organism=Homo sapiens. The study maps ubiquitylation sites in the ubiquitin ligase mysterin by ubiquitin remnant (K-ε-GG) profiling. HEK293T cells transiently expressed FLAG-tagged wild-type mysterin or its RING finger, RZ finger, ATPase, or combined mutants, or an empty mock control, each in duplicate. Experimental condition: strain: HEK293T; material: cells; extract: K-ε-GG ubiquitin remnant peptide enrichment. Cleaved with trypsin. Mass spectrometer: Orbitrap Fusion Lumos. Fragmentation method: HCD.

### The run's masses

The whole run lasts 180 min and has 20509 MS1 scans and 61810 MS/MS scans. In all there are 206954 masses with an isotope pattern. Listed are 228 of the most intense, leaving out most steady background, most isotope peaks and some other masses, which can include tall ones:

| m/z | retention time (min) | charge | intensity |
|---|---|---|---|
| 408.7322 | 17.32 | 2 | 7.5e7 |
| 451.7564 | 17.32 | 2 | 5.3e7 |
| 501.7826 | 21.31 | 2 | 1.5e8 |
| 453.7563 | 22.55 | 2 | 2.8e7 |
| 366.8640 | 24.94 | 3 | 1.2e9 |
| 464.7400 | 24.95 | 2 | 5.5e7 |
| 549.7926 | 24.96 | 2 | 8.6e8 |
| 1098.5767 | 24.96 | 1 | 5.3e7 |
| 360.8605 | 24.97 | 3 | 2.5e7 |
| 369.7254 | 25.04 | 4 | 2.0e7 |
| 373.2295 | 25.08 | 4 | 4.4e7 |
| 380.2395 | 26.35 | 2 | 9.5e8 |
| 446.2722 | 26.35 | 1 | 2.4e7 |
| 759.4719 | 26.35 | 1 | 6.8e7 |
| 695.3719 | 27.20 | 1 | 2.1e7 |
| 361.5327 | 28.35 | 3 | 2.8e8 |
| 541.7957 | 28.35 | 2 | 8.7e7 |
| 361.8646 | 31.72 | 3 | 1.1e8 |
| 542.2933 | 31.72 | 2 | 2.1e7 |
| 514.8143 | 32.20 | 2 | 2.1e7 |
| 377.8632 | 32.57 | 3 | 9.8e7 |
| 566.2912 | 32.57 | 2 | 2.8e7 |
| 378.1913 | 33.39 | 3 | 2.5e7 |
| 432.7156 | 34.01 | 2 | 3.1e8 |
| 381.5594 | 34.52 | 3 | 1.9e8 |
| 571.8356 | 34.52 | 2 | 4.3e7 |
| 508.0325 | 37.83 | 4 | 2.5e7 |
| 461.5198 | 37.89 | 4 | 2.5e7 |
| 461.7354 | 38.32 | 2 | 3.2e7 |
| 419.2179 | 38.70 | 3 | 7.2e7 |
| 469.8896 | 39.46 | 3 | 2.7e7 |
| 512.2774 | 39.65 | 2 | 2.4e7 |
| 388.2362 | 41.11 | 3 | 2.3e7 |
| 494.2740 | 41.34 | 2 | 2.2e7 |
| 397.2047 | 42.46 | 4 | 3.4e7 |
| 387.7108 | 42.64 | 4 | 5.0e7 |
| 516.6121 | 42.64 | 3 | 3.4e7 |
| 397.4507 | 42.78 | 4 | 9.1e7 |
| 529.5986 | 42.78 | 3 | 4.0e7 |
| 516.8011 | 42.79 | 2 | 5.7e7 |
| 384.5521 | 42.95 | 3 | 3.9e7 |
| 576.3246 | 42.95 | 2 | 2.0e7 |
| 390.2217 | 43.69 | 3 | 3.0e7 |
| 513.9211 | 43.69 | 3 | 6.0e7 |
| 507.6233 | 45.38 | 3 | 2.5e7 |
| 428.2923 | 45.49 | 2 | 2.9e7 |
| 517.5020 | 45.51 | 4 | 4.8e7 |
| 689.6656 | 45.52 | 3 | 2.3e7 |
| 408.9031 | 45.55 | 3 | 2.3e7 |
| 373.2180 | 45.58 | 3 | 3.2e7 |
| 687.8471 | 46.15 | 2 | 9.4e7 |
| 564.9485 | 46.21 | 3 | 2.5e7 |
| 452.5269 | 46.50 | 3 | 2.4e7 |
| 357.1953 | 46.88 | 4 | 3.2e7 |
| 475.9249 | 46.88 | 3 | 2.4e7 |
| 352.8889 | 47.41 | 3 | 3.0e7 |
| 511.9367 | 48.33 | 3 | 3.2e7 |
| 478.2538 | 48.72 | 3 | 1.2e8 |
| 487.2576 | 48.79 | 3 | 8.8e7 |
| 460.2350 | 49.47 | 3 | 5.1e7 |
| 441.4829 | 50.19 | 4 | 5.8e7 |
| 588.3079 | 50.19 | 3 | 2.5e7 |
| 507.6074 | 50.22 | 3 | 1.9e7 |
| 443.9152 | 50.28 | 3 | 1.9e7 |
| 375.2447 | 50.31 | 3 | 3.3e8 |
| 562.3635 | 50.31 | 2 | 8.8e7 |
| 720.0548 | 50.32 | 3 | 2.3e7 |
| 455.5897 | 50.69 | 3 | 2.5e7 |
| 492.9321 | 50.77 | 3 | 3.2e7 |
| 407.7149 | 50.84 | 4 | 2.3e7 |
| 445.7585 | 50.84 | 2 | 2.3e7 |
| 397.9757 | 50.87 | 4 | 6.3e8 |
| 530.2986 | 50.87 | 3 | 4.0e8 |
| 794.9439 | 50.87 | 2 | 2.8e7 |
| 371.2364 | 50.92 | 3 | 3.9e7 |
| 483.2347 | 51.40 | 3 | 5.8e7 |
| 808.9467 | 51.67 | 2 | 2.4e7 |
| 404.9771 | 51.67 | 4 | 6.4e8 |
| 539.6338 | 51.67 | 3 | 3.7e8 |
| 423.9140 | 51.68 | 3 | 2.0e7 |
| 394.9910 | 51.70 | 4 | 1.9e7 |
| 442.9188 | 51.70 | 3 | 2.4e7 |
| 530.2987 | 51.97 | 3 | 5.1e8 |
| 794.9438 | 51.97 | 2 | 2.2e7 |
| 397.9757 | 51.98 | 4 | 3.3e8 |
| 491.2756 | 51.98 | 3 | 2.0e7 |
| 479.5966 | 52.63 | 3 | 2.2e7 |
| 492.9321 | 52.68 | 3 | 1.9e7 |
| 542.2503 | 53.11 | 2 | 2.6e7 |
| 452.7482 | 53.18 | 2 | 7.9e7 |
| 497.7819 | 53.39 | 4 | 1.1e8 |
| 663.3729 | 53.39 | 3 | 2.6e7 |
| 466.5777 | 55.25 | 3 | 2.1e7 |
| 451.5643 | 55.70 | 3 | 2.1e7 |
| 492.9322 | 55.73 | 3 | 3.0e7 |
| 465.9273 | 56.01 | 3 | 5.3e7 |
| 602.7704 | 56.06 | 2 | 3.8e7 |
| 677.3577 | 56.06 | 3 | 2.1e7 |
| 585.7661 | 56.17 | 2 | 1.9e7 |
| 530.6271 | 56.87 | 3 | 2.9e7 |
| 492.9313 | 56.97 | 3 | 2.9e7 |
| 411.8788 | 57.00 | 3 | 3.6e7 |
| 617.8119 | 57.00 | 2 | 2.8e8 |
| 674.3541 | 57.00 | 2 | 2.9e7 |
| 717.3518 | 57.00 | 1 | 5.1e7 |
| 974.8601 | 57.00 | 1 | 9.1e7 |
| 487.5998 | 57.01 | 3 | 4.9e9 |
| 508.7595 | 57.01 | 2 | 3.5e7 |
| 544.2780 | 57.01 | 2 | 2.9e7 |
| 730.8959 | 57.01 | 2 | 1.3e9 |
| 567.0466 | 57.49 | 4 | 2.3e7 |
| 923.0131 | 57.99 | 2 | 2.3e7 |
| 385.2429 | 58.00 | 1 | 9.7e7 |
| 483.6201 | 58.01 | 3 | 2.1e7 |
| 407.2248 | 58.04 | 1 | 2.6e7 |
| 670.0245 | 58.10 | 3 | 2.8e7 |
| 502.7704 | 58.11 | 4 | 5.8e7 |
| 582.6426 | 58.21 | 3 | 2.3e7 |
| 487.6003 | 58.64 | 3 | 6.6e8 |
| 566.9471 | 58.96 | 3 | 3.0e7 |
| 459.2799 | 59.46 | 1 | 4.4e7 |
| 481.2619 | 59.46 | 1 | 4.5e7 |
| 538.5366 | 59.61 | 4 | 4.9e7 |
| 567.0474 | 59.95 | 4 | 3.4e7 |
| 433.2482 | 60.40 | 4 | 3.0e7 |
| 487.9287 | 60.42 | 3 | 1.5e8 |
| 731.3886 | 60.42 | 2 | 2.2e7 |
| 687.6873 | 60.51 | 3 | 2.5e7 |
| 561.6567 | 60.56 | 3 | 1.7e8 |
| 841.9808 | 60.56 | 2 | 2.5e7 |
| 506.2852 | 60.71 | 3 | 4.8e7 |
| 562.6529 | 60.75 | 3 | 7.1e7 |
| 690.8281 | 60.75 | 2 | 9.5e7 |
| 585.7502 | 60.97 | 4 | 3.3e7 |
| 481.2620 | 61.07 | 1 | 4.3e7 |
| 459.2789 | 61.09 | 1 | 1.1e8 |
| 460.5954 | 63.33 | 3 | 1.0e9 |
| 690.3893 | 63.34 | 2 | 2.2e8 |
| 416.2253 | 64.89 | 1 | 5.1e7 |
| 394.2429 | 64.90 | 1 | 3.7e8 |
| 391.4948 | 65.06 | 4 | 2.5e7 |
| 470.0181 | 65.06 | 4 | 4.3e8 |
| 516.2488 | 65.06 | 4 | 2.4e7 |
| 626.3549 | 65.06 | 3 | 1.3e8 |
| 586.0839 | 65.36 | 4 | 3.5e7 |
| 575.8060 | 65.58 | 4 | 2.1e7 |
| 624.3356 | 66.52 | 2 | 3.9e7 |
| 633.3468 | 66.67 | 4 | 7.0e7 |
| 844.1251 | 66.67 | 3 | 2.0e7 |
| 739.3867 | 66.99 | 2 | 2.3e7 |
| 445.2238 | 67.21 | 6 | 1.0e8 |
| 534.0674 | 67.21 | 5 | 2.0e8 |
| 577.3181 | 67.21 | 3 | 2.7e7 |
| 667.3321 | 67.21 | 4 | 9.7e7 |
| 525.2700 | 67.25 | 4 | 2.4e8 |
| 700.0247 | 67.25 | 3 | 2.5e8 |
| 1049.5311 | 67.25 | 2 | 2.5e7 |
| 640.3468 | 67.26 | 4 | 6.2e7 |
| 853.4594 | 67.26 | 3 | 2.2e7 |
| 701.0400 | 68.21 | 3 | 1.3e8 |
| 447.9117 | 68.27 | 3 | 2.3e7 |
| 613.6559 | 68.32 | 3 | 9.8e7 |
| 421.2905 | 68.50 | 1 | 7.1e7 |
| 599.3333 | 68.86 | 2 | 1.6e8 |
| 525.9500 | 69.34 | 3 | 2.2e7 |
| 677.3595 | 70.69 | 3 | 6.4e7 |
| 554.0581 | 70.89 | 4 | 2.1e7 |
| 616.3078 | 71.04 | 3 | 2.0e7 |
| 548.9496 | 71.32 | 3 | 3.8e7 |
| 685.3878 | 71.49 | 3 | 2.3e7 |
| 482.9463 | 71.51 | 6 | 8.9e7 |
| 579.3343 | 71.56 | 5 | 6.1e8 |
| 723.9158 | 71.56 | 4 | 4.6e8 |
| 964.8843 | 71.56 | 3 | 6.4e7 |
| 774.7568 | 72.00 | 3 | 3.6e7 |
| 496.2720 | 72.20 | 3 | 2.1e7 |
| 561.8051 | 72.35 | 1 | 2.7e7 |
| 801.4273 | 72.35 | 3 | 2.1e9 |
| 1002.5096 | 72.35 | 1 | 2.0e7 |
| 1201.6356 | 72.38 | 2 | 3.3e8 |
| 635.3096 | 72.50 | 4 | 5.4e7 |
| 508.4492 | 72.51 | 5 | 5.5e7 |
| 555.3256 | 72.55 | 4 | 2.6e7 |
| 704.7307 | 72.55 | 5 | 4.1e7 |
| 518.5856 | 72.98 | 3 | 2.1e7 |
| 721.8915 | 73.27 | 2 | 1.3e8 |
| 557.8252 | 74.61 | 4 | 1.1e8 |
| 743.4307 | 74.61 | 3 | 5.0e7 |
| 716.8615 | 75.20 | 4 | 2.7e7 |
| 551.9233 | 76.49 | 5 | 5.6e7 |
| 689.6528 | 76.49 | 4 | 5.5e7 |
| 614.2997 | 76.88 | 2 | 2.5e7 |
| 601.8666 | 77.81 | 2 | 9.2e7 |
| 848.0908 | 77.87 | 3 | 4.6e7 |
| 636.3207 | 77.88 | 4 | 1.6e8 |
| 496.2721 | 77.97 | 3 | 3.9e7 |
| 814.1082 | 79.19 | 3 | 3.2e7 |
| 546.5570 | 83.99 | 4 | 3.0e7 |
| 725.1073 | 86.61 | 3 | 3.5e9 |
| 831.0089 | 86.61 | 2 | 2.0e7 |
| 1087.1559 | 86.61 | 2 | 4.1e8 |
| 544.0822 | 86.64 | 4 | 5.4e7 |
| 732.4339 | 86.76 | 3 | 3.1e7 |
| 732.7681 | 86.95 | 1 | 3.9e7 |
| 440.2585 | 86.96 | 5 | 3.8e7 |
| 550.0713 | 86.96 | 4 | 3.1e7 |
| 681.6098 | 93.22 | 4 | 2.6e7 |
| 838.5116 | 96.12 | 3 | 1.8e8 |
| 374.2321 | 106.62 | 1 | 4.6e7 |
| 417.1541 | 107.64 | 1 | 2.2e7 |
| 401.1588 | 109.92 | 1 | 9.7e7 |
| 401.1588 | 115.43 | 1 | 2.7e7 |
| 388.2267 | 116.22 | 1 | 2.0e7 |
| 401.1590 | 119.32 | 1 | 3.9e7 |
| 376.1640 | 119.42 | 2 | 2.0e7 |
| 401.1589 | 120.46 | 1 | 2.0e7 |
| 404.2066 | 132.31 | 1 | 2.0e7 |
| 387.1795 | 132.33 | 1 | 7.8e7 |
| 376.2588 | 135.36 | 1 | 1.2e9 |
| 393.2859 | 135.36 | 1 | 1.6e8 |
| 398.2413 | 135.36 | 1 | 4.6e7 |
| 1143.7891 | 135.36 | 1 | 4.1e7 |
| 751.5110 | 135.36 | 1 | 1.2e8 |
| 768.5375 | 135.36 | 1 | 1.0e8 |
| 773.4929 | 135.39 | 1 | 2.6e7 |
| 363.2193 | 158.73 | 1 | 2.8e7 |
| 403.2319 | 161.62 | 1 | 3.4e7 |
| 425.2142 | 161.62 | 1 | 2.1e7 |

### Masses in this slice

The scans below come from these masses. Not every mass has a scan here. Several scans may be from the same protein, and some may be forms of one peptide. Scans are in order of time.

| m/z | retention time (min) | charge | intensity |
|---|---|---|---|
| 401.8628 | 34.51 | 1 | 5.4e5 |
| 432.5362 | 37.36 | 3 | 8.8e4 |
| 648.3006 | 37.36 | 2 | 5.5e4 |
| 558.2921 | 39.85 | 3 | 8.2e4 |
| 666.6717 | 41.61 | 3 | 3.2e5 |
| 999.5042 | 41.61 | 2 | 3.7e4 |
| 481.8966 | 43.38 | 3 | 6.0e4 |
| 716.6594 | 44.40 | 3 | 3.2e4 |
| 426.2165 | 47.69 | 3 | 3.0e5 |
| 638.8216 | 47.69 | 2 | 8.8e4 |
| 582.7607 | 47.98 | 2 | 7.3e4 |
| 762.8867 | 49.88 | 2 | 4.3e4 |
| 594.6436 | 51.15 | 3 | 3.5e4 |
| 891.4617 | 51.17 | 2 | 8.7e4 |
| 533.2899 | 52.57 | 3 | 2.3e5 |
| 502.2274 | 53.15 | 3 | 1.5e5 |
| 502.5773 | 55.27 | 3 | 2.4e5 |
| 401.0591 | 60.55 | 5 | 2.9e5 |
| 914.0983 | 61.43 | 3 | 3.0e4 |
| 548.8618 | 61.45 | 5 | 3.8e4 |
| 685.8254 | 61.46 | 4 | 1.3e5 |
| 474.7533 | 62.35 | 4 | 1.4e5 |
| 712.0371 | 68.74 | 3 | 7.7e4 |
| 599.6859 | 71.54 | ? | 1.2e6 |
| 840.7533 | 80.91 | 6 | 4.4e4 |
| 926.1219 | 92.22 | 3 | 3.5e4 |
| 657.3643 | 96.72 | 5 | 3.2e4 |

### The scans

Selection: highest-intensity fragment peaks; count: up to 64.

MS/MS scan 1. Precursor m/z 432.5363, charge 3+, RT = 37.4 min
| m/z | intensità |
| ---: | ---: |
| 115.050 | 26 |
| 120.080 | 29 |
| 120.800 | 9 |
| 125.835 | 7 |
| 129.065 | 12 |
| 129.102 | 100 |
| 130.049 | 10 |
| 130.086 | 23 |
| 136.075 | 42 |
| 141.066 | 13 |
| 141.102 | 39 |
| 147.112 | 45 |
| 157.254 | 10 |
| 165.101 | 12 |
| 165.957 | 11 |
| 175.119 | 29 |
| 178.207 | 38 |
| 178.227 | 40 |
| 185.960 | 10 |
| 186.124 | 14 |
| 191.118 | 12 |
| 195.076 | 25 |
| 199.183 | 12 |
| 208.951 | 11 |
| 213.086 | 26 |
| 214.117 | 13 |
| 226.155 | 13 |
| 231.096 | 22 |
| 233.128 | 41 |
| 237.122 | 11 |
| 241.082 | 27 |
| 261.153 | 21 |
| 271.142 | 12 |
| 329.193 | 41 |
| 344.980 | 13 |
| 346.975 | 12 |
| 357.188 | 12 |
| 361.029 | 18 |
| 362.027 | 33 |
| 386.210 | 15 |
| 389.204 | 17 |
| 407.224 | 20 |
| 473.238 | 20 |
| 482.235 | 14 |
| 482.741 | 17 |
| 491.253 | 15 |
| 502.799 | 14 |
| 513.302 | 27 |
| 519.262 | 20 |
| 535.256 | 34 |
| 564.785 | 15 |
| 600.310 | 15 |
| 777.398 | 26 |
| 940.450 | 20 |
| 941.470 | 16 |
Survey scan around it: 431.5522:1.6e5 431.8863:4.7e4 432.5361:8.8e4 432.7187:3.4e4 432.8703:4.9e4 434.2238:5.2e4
Top hit: EEPYK[GG]MQEK
Assignment confidence: 99%
Source protein: Sodium/myo-inositol cotransporter (SLC5A3, P53794)
Matched peaks:
y1-H2O 129.102
y1-NH3 130.086
immonium Y 136.075
y1 147.112
a2 231.096
b2-H2O 241.082
y3-H2O 386.210
y5^2 389.204
y7^2 519.262
y4 535.256
y5 777.398
y6 940.450

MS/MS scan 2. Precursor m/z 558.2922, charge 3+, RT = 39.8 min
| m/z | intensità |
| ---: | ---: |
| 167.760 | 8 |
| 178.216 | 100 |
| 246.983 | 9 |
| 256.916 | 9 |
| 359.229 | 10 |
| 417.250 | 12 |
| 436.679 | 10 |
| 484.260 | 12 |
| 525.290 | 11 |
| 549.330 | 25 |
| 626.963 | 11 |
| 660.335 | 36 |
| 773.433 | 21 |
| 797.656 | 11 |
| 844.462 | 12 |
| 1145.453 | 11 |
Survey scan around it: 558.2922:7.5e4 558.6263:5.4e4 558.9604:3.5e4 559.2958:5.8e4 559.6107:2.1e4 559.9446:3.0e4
Top hit: QLKDEGASLAENK[GG]R
Assignment confidence: 60%
Source protein: Tetratricopeptide repeat protein 33 (TTC33, Q6PID6), if the peptide is right
Matched peaks:
y2 417.250
y4 660.335
y6 844.462

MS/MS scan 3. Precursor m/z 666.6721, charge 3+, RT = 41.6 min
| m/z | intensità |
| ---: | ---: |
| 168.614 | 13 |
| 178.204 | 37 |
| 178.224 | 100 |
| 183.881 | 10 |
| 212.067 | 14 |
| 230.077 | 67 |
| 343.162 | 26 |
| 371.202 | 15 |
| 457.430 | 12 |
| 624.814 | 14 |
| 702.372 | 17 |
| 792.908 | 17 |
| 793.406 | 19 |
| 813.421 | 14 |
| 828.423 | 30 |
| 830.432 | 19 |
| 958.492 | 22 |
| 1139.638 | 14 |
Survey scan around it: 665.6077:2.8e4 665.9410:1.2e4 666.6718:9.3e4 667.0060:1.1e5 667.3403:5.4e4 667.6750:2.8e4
Top hit: DNLAK[GG]QQQQQQNDVVK
Assignment confidence: 90%
Source protein: Ras-related protein Rab-35 (RAB35, Q15286)
Matched peaks:
b2-H2O 212.067
b2 230.077
b3 343.162
int K[GG]Q 371.202
y6 702.372
y12^2 792.908
y12^2 M+1 793.406
y13^2 828.423
y7 830.432
y8 958.492

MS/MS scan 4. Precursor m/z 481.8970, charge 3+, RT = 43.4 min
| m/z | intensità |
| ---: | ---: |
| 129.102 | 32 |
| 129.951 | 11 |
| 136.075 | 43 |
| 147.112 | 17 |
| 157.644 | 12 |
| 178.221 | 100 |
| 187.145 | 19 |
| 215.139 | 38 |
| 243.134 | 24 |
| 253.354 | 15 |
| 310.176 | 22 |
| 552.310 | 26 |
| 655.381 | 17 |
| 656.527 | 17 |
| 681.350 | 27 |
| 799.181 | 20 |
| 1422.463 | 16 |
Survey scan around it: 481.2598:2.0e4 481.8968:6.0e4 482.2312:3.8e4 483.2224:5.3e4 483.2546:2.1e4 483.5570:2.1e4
Top hit: LEYGDNAEK[GG]YK
Assignment confidence: 99%
Source protein: RNA transcription, translation and transport factor protein (RTRAF, Q9Y224)
Matched peaks:
y1-H2O 129.102
immonium Y 136.075
y1 147.112
a2 215.139
b2 243.134
y2 310.176
y3 552.310
y4 681.350

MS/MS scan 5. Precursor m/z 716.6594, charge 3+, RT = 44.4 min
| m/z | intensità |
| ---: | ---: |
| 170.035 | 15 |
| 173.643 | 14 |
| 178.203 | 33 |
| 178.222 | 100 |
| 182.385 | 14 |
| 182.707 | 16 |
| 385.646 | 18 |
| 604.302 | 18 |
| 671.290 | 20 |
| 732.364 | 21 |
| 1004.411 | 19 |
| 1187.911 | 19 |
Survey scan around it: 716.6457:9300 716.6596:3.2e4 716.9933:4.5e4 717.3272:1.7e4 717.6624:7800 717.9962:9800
Top hit: EEQGDLK[GG]C[Carbamidomethyl]GGVEQASSSPR
Assignment confidence: 60%
Source protein: Zinc finger MYM-type protein 4 (ZMYM4, Q5VZL5), if the peptide is right
Matched peaks:
y6 604.302
y7 732.364

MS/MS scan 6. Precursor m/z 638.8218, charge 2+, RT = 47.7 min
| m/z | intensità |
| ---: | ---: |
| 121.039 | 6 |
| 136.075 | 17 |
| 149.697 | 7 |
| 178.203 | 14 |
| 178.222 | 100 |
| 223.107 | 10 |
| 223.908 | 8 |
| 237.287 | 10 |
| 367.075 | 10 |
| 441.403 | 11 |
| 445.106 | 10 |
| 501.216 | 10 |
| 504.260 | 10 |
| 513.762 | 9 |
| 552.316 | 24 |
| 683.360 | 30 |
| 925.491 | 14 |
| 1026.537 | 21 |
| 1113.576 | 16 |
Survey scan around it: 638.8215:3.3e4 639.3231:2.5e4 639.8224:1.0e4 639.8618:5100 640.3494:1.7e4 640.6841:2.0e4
Top hit: YSTK[GG]MTYLR
Assignment confidence: 99%
Source protein: Zinc finger MYM-type protein 4 (ZMYM4, Q5VZL5)
Matched peaks:
immonium Y 136.075
a2 223.107
y4 552.316
y5 683.360
y6 925.491
y7 1026.537
y8 1113.576

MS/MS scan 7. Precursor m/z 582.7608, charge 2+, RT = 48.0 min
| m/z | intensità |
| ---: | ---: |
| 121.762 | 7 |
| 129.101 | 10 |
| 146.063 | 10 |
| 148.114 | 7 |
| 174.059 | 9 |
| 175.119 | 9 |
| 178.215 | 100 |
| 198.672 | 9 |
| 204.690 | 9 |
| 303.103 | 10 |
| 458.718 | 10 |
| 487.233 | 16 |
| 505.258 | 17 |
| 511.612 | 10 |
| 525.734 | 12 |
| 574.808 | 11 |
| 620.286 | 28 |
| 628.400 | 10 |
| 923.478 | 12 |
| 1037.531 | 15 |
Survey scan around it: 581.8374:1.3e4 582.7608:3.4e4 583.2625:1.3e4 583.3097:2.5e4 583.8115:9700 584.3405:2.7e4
Top hit: [Acetyl]-MEK[GG]DGLC[Carbamidomethyl]R
Assignment confidence: 99%
Source protein: Cyclin-dependent kinase 6 (CDK6, Q00534)
Matched peaks:
a1 146.063
b1 174.059
y1 175.119
b2 303.103
y7-H2O^2 487.233
y4 505.258
y5 620.286

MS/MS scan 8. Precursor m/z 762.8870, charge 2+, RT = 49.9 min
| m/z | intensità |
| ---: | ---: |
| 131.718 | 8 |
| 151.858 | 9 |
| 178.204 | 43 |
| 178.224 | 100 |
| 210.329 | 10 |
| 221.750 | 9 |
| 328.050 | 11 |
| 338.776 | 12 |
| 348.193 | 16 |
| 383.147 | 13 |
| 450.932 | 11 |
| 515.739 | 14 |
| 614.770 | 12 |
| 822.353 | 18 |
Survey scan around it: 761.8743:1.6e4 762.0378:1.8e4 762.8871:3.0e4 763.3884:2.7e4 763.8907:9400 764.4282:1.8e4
Top hit: SFLLK[GG]DSETSQR
Assignment confidence: 60%
Source protein: Serine hydroxymethyltransferase, mitochondrial (SHMT2, P34897), if the peptide is right
Matched peaks:
b3 348.193
y7 822.353

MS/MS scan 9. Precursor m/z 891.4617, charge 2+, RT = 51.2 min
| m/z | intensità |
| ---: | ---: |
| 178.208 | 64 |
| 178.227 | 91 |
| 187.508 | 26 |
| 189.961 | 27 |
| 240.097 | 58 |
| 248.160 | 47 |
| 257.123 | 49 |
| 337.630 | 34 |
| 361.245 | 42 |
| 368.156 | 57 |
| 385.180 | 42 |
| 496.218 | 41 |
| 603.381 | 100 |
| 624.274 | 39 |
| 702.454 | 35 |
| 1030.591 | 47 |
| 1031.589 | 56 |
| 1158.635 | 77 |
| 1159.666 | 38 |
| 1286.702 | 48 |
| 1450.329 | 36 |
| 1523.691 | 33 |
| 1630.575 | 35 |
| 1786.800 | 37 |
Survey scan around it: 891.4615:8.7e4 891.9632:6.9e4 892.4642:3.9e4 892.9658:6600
Top hit: [Gln->pyro-Glu]-QQQQQQNDVVK[GG]LTK
Assignment confidence: 99%
Source protein: Ras-related protein Rab-35 (RAB35, Q15286)
Matched peaks:
b2 240.097
y2 248.160
int QQ 257.123
y3 361.245
b3 368.156
int QQQ 385.180
b4 496.218
y4 603.381
b5 624.274
y5 702.454
y8 1030.591
y8 M+1 1031.589
y9 1158.635
y10 1286.702

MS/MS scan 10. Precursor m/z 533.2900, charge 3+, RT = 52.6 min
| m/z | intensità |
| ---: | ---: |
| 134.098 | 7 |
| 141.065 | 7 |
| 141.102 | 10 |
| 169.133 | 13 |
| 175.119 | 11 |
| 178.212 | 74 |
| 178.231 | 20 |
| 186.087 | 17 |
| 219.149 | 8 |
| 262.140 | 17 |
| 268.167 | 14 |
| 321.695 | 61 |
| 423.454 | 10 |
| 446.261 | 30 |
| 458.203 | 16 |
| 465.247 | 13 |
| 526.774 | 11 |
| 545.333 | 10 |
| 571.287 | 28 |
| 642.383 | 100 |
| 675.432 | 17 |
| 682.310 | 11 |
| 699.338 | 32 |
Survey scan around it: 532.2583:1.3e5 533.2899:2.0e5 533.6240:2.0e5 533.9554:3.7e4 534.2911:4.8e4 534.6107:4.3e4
Top hit: ANQTK[GG]EGLPVALDK
Assignment confidence: 90%
Source protein: RNA transcription, translation and transport factor protein (RTRAF, Q9Y224)
Matched peaks:
b2 186.087
y2 262.140
int GLP 268.167
y6^2 321.695
y4 446.261
y5 545.333
y6 642.383

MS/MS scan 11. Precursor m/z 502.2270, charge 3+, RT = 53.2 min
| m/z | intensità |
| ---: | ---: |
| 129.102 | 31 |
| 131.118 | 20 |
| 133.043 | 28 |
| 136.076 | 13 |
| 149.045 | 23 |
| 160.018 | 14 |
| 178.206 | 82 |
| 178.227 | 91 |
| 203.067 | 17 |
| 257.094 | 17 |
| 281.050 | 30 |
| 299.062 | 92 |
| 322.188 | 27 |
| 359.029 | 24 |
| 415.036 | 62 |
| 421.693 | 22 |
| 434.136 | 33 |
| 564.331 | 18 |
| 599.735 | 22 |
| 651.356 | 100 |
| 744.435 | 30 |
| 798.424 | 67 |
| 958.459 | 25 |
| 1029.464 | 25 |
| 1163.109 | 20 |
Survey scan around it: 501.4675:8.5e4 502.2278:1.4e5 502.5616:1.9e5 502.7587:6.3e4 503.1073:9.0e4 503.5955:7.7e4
Top hit: LC[Carbamidomethyl]SDAC[Carbamidomethyl]FSK[GG]FR
Assignment confidence: 99%
Source protein: Zinc finger MYM-type protein 4 (ZMYM4, Q5VZL5)
Matched peaks:
immonium C(cam) 133.043
y2 322.188
int C[Carbamidomethyl]SDA 434.136
y3 564.331
y4 651.356
y5 798.424
y6 958.459

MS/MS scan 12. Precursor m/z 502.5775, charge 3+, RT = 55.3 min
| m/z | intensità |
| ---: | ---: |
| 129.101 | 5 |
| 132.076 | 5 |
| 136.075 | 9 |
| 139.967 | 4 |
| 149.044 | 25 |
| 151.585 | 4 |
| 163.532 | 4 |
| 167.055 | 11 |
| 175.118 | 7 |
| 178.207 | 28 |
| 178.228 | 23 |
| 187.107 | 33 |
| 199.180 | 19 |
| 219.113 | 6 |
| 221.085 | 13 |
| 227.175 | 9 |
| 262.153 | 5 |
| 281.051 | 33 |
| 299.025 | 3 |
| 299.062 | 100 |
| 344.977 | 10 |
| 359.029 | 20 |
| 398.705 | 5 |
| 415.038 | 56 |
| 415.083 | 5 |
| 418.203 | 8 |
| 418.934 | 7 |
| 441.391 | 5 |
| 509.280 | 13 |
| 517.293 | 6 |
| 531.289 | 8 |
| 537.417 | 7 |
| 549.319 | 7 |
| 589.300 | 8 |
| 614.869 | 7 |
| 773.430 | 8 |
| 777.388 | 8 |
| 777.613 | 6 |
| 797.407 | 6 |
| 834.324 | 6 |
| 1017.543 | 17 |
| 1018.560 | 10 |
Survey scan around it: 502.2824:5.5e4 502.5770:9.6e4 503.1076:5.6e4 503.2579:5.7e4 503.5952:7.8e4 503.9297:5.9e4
Top hit: DVNC[Carbamidomethyl]PFK[GG]IQDR
Assignment confidence: 99%
Source protein: RNA transcription, translation and transport factor protein (RTRAF, Q9Y224)
Matched peaks:
y1 175.118
a2 187.107
y3 418.203
y7^2 509.280
y4 531.289
y8^2 589.300
y5 773.430
y7 1017.543

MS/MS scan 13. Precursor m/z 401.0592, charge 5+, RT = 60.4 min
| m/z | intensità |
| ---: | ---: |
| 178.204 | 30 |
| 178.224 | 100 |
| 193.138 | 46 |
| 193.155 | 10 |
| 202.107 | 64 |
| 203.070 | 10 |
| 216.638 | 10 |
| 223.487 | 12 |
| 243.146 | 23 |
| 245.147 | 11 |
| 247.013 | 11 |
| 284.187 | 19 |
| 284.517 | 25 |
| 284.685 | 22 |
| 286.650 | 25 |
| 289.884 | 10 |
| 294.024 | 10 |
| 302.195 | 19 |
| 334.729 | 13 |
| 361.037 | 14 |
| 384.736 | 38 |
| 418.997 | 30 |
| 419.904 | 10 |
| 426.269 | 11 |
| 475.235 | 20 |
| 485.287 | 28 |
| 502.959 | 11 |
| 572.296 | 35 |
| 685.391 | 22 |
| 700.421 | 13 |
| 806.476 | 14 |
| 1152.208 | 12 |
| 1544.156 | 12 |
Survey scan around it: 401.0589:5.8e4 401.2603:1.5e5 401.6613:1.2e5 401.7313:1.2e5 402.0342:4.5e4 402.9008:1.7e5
Top hit: none found

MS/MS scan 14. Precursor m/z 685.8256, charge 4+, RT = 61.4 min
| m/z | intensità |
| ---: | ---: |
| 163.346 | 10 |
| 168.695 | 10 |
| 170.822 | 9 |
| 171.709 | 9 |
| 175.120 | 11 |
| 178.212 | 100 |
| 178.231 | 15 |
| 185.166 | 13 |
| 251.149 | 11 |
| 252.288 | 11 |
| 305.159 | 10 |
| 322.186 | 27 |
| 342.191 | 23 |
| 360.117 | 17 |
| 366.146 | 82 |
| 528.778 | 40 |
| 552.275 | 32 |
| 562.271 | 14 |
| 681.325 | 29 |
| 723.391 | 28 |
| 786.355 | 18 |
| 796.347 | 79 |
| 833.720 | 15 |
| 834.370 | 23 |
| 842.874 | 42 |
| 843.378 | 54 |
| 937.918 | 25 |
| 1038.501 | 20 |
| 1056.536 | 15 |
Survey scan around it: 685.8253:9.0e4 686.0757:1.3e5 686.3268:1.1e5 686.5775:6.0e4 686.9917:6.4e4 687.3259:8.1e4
Top hit: KLTALDYHNPAGFNC[Carbamidomethyl]K[GG]DETEFR
Assignment confidence: 90%
Source protein: RNA transcription, translation and transport factor protein (RTRAF, Q9Y224)
Matched peaks:
y1 175.120
y2-NH3 305.159
y2 322.186
b9^2 528.778
y4 552.275
y5 681.325
y6 796.347
y20^3 833.720
y13-NH3^2 834.370
y13^2 842.874
b15-NH3^2 843.378
y7 1038.501
b9 1056.536

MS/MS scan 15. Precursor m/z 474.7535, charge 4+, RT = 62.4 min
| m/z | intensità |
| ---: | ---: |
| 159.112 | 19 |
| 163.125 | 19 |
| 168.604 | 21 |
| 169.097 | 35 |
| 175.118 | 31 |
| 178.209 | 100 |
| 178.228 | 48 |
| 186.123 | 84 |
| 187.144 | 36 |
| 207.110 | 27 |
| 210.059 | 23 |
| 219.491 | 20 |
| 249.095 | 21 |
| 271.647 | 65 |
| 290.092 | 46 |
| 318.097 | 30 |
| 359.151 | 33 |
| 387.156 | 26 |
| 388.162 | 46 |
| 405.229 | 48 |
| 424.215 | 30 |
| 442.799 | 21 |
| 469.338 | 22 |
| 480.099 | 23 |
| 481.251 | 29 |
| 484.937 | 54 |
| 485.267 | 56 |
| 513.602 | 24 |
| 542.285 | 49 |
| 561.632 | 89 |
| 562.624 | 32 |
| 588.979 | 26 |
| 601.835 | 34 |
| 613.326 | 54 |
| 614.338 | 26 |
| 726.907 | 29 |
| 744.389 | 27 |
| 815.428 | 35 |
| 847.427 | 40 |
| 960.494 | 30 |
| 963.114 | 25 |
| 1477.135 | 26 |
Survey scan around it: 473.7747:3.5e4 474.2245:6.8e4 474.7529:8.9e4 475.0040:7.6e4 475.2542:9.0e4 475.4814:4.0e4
Top hit: NVTEHLK[GG]LSFAHVMR
Assignment confidence: 99%
Source protein: Zinc finger MYM-type protein 4 (ZMYM4, Q5VZL5)
Matched peaks:
y1 175.118
a2 186.123
y4^2 271.647
y3 405.229
y7^2 424.215
y11^3 484.937
y11^3 M+1 485.267
y4 542.285
y13^3 561.632
y9^2 601.835
y5 613.326
y11^2 726.907
y7 847.427
y8 960.494

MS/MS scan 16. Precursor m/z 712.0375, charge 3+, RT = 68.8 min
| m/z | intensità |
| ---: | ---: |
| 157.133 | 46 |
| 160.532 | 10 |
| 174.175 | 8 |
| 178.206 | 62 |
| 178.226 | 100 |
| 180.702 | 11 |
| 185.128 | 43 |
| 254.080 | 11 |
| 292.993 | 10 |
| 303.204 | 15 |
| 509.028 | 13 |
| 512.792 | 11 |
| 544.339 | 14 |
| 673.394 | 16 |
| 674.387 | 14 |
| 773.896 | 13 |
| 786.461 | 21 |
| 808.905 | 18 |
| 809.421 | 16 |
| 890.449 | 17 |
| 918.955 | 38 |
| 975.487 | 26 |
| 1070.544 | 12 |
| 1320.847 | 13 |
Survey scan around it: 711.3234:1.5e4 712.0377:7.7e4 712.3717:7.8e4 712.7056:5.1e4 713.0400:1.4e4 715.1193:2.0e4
Top hit: ALLGYADNQC[Carbamidomethyl]K[GG]LELQGVK
Assignment confidence: 90%
Source protein: Glyoxalase domain-containing protein 4 (GLOD4, Q9HC38)
Matched peaks:
a2 157.133
b2 185.128
y3 303.204
y5 544.339
y6 673.394
y7 786.461
y13^2 808.905
y14^2 890.449
y15^2 918.955
y16^2 975.487

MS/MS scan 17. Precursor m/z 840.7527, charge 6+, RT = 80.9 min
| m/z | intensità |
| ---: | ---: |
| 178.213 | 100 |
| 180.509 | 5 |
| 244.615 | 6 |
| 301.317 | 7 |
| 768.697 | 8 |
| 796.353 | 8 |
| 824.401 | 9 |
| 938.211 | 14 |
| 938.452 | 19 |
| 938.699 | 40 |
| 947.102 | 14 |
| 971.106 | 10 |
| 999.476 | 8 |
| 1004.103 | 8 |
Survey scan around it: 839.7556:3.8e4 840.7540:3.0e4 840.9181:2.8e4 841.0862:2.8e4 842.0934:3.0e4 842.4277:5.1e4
Top hit: no peptide assigned

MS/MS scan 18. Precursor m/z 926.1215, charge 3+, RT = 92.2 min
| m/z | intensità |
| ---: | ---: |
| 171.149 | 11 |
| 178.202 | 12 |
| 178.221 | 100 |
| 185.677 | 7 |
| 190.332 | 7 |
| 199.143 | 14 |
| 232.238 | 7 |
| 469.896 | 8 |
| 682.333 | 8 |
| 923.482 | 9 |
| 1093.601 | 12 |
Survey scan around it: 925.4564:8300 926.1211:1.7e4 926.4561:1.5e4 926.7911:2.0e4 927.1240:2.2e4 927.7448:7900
Top hit: VVETEDAYK[GG]FAGQMGIQLFETSAK
Assignment confidence: 60%
Source protein: Ras-related protein Rab-35 (RAB35, Q15286), if the peptide is right
Matched peaks:
a2 171.149
b2 199.143
y6 682.333
y8 923.482
y10 1093.601

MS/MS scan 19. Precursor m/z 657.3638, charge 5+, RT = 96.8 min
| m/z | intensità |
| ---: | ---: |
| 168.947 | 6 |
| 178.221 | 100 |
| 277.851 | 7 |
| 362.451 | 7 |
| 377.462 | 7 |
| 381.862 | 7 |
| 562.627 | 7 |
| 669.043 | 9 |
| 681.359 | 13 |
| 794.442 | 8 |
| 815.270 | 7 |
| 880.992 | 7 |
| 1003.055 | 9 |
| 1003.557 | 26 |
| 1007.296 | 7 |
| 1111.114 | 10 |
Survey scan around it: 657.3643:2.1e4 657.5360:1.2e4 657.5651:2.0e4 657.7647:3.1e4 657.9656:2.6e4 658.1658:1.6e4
Top hit: TQAPPSVILGVTNPFFAK[GG]TLQHWPHIIR
Assignment confidence: 60%
Source protein: Protein DENND6A (DENND6A, Q8IWF6), if the peptide is right
Matched peaks:
y15^3 669.043
b7 681.359
b8 794.442
y13^2 880.992
y15^2 1003.055

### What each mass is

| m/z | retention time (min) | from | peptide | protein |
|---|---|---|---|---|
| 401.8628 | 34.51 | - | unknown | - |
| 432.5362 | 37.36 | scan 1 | EEPYK[GG]MQEK | SLC5A3 |
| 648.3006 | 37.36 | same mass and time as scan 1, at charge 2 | EEPYK[GG]MQEK | SLC5A3 |
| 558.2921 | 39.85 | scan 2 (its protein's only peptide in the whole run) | QLKDEGASLAENK[GG]R (uncertain) | TTC33, if the peptide is right (rests on one peptide) |
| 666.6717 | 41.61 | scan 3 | DNLAK[GG]QQQQQQNDVVK | RAB35 |
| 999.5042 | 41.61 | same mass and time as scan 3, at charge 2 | DNLAK[GG]QQQQQQNDVVK | RAB35 |
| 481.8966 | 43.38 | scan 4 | LEYGDNAEK[GG]YK | RTRAF |
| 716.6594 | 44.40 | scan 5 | EEQGDLK[GG]C[Carbamidomethyl]GGVEQASSSPR (uncertain) | ZMYM4, if the peptide is right |
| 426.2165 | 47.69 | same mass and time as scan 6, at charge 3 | YSTK[GG]MTYLR | ZMYM4 |
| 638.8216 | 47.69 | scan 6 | YSTK[GG]MTYLR | ZMYM4 |
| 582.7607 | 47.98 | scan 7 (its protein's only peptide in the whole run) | [Acetyl]-MEK[GG]DGLC[Carbamidomethyl]R | CDK6 (rests on one peptide) |
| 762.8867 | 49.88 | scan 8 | SFLLK[GG]DSETSQR (uncertain) | SHMT2, if the peptide is right |
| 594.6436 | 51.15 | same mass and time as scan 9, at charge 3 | [Gln->pyro-Glu]-QQQQQQNDVVK[GG]LTK | RAB35 |
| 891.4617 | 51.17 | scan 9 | [Gln->pyro-Glu]-QQQQQQNDVVK[GG]LTK | RAB35 |
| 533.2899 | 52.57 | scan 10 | ANQTK[GG]EGLPVALDK | RTRAF |
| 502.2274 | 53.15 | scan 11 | LC[Carbamidomethyl]SDAC[Carbamidomethyl]FSK[GG]FR | ZMYM4 |
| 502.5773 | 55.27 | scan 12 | DVNC[Carbamidomethyl]PFK[GG]IQDR | RTRAF |
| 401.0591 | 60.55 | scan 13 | unknown | - |
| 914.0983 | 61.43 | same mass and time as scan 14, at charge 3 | KLTALDYHNPAGFNC[Carbamidomethyl]K[GG]DETEFR | RTRAF |
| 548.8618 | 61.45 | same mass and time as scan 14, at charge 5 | KLTALDYHNPAGFNC[Carbamidomethyl]K[GG]DETEFR | RTRAF |
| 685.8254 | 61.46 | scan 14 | KLTALDYHNPAGFNC[Carbamidomethyl]K[GG]DETEFR | RTRAF |
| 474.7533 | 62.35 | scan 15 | NVTEHLK[GG]LSFAHVMR | ZMYM4 |
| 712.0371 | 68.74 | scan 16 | ALLGYADNQC[Carbamidomethyl]K[GG]LELQGVK | GLOD4 |
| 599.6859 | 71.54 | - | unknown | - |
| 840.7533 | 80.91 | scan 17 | unknown | - |
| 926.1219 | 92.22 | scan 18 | VVETEDAYK[GG]FAGQMGIQLFETSAK (uncertain) | RAB35, if the peptide is right |
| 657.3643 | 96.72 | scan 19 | TQAPPSVILGVTNPFFAK[GG]TLQHWPHIIR (uncertain) | DENND6A, if the peptide is right |

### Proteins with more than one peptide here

- Scans 3 and 9: 2 peptides of Ras-related protein Rab-35 (RAB35, Q15286). These scans cover residues 174-192 of its 201 residues. Scan 18 may belong here too.
- Scans 4, 10, 12 and 14: 4 peptides of RNA transcription, translation and transport factor protein (RTRAF, Q9Y224). These scans cover residues 5-26, 66-76, 90-100 and 172-185 of its 244 residues.
- Scans 6, 11 and 15: 3 peptides of Zinc finger MYM-type protein 4 (ZMYM4, Q5VZL5). These scans cover residues 466-476, 1395-1409 and 1416-1424 of its 1548 residues. Scan 5 may belong here too.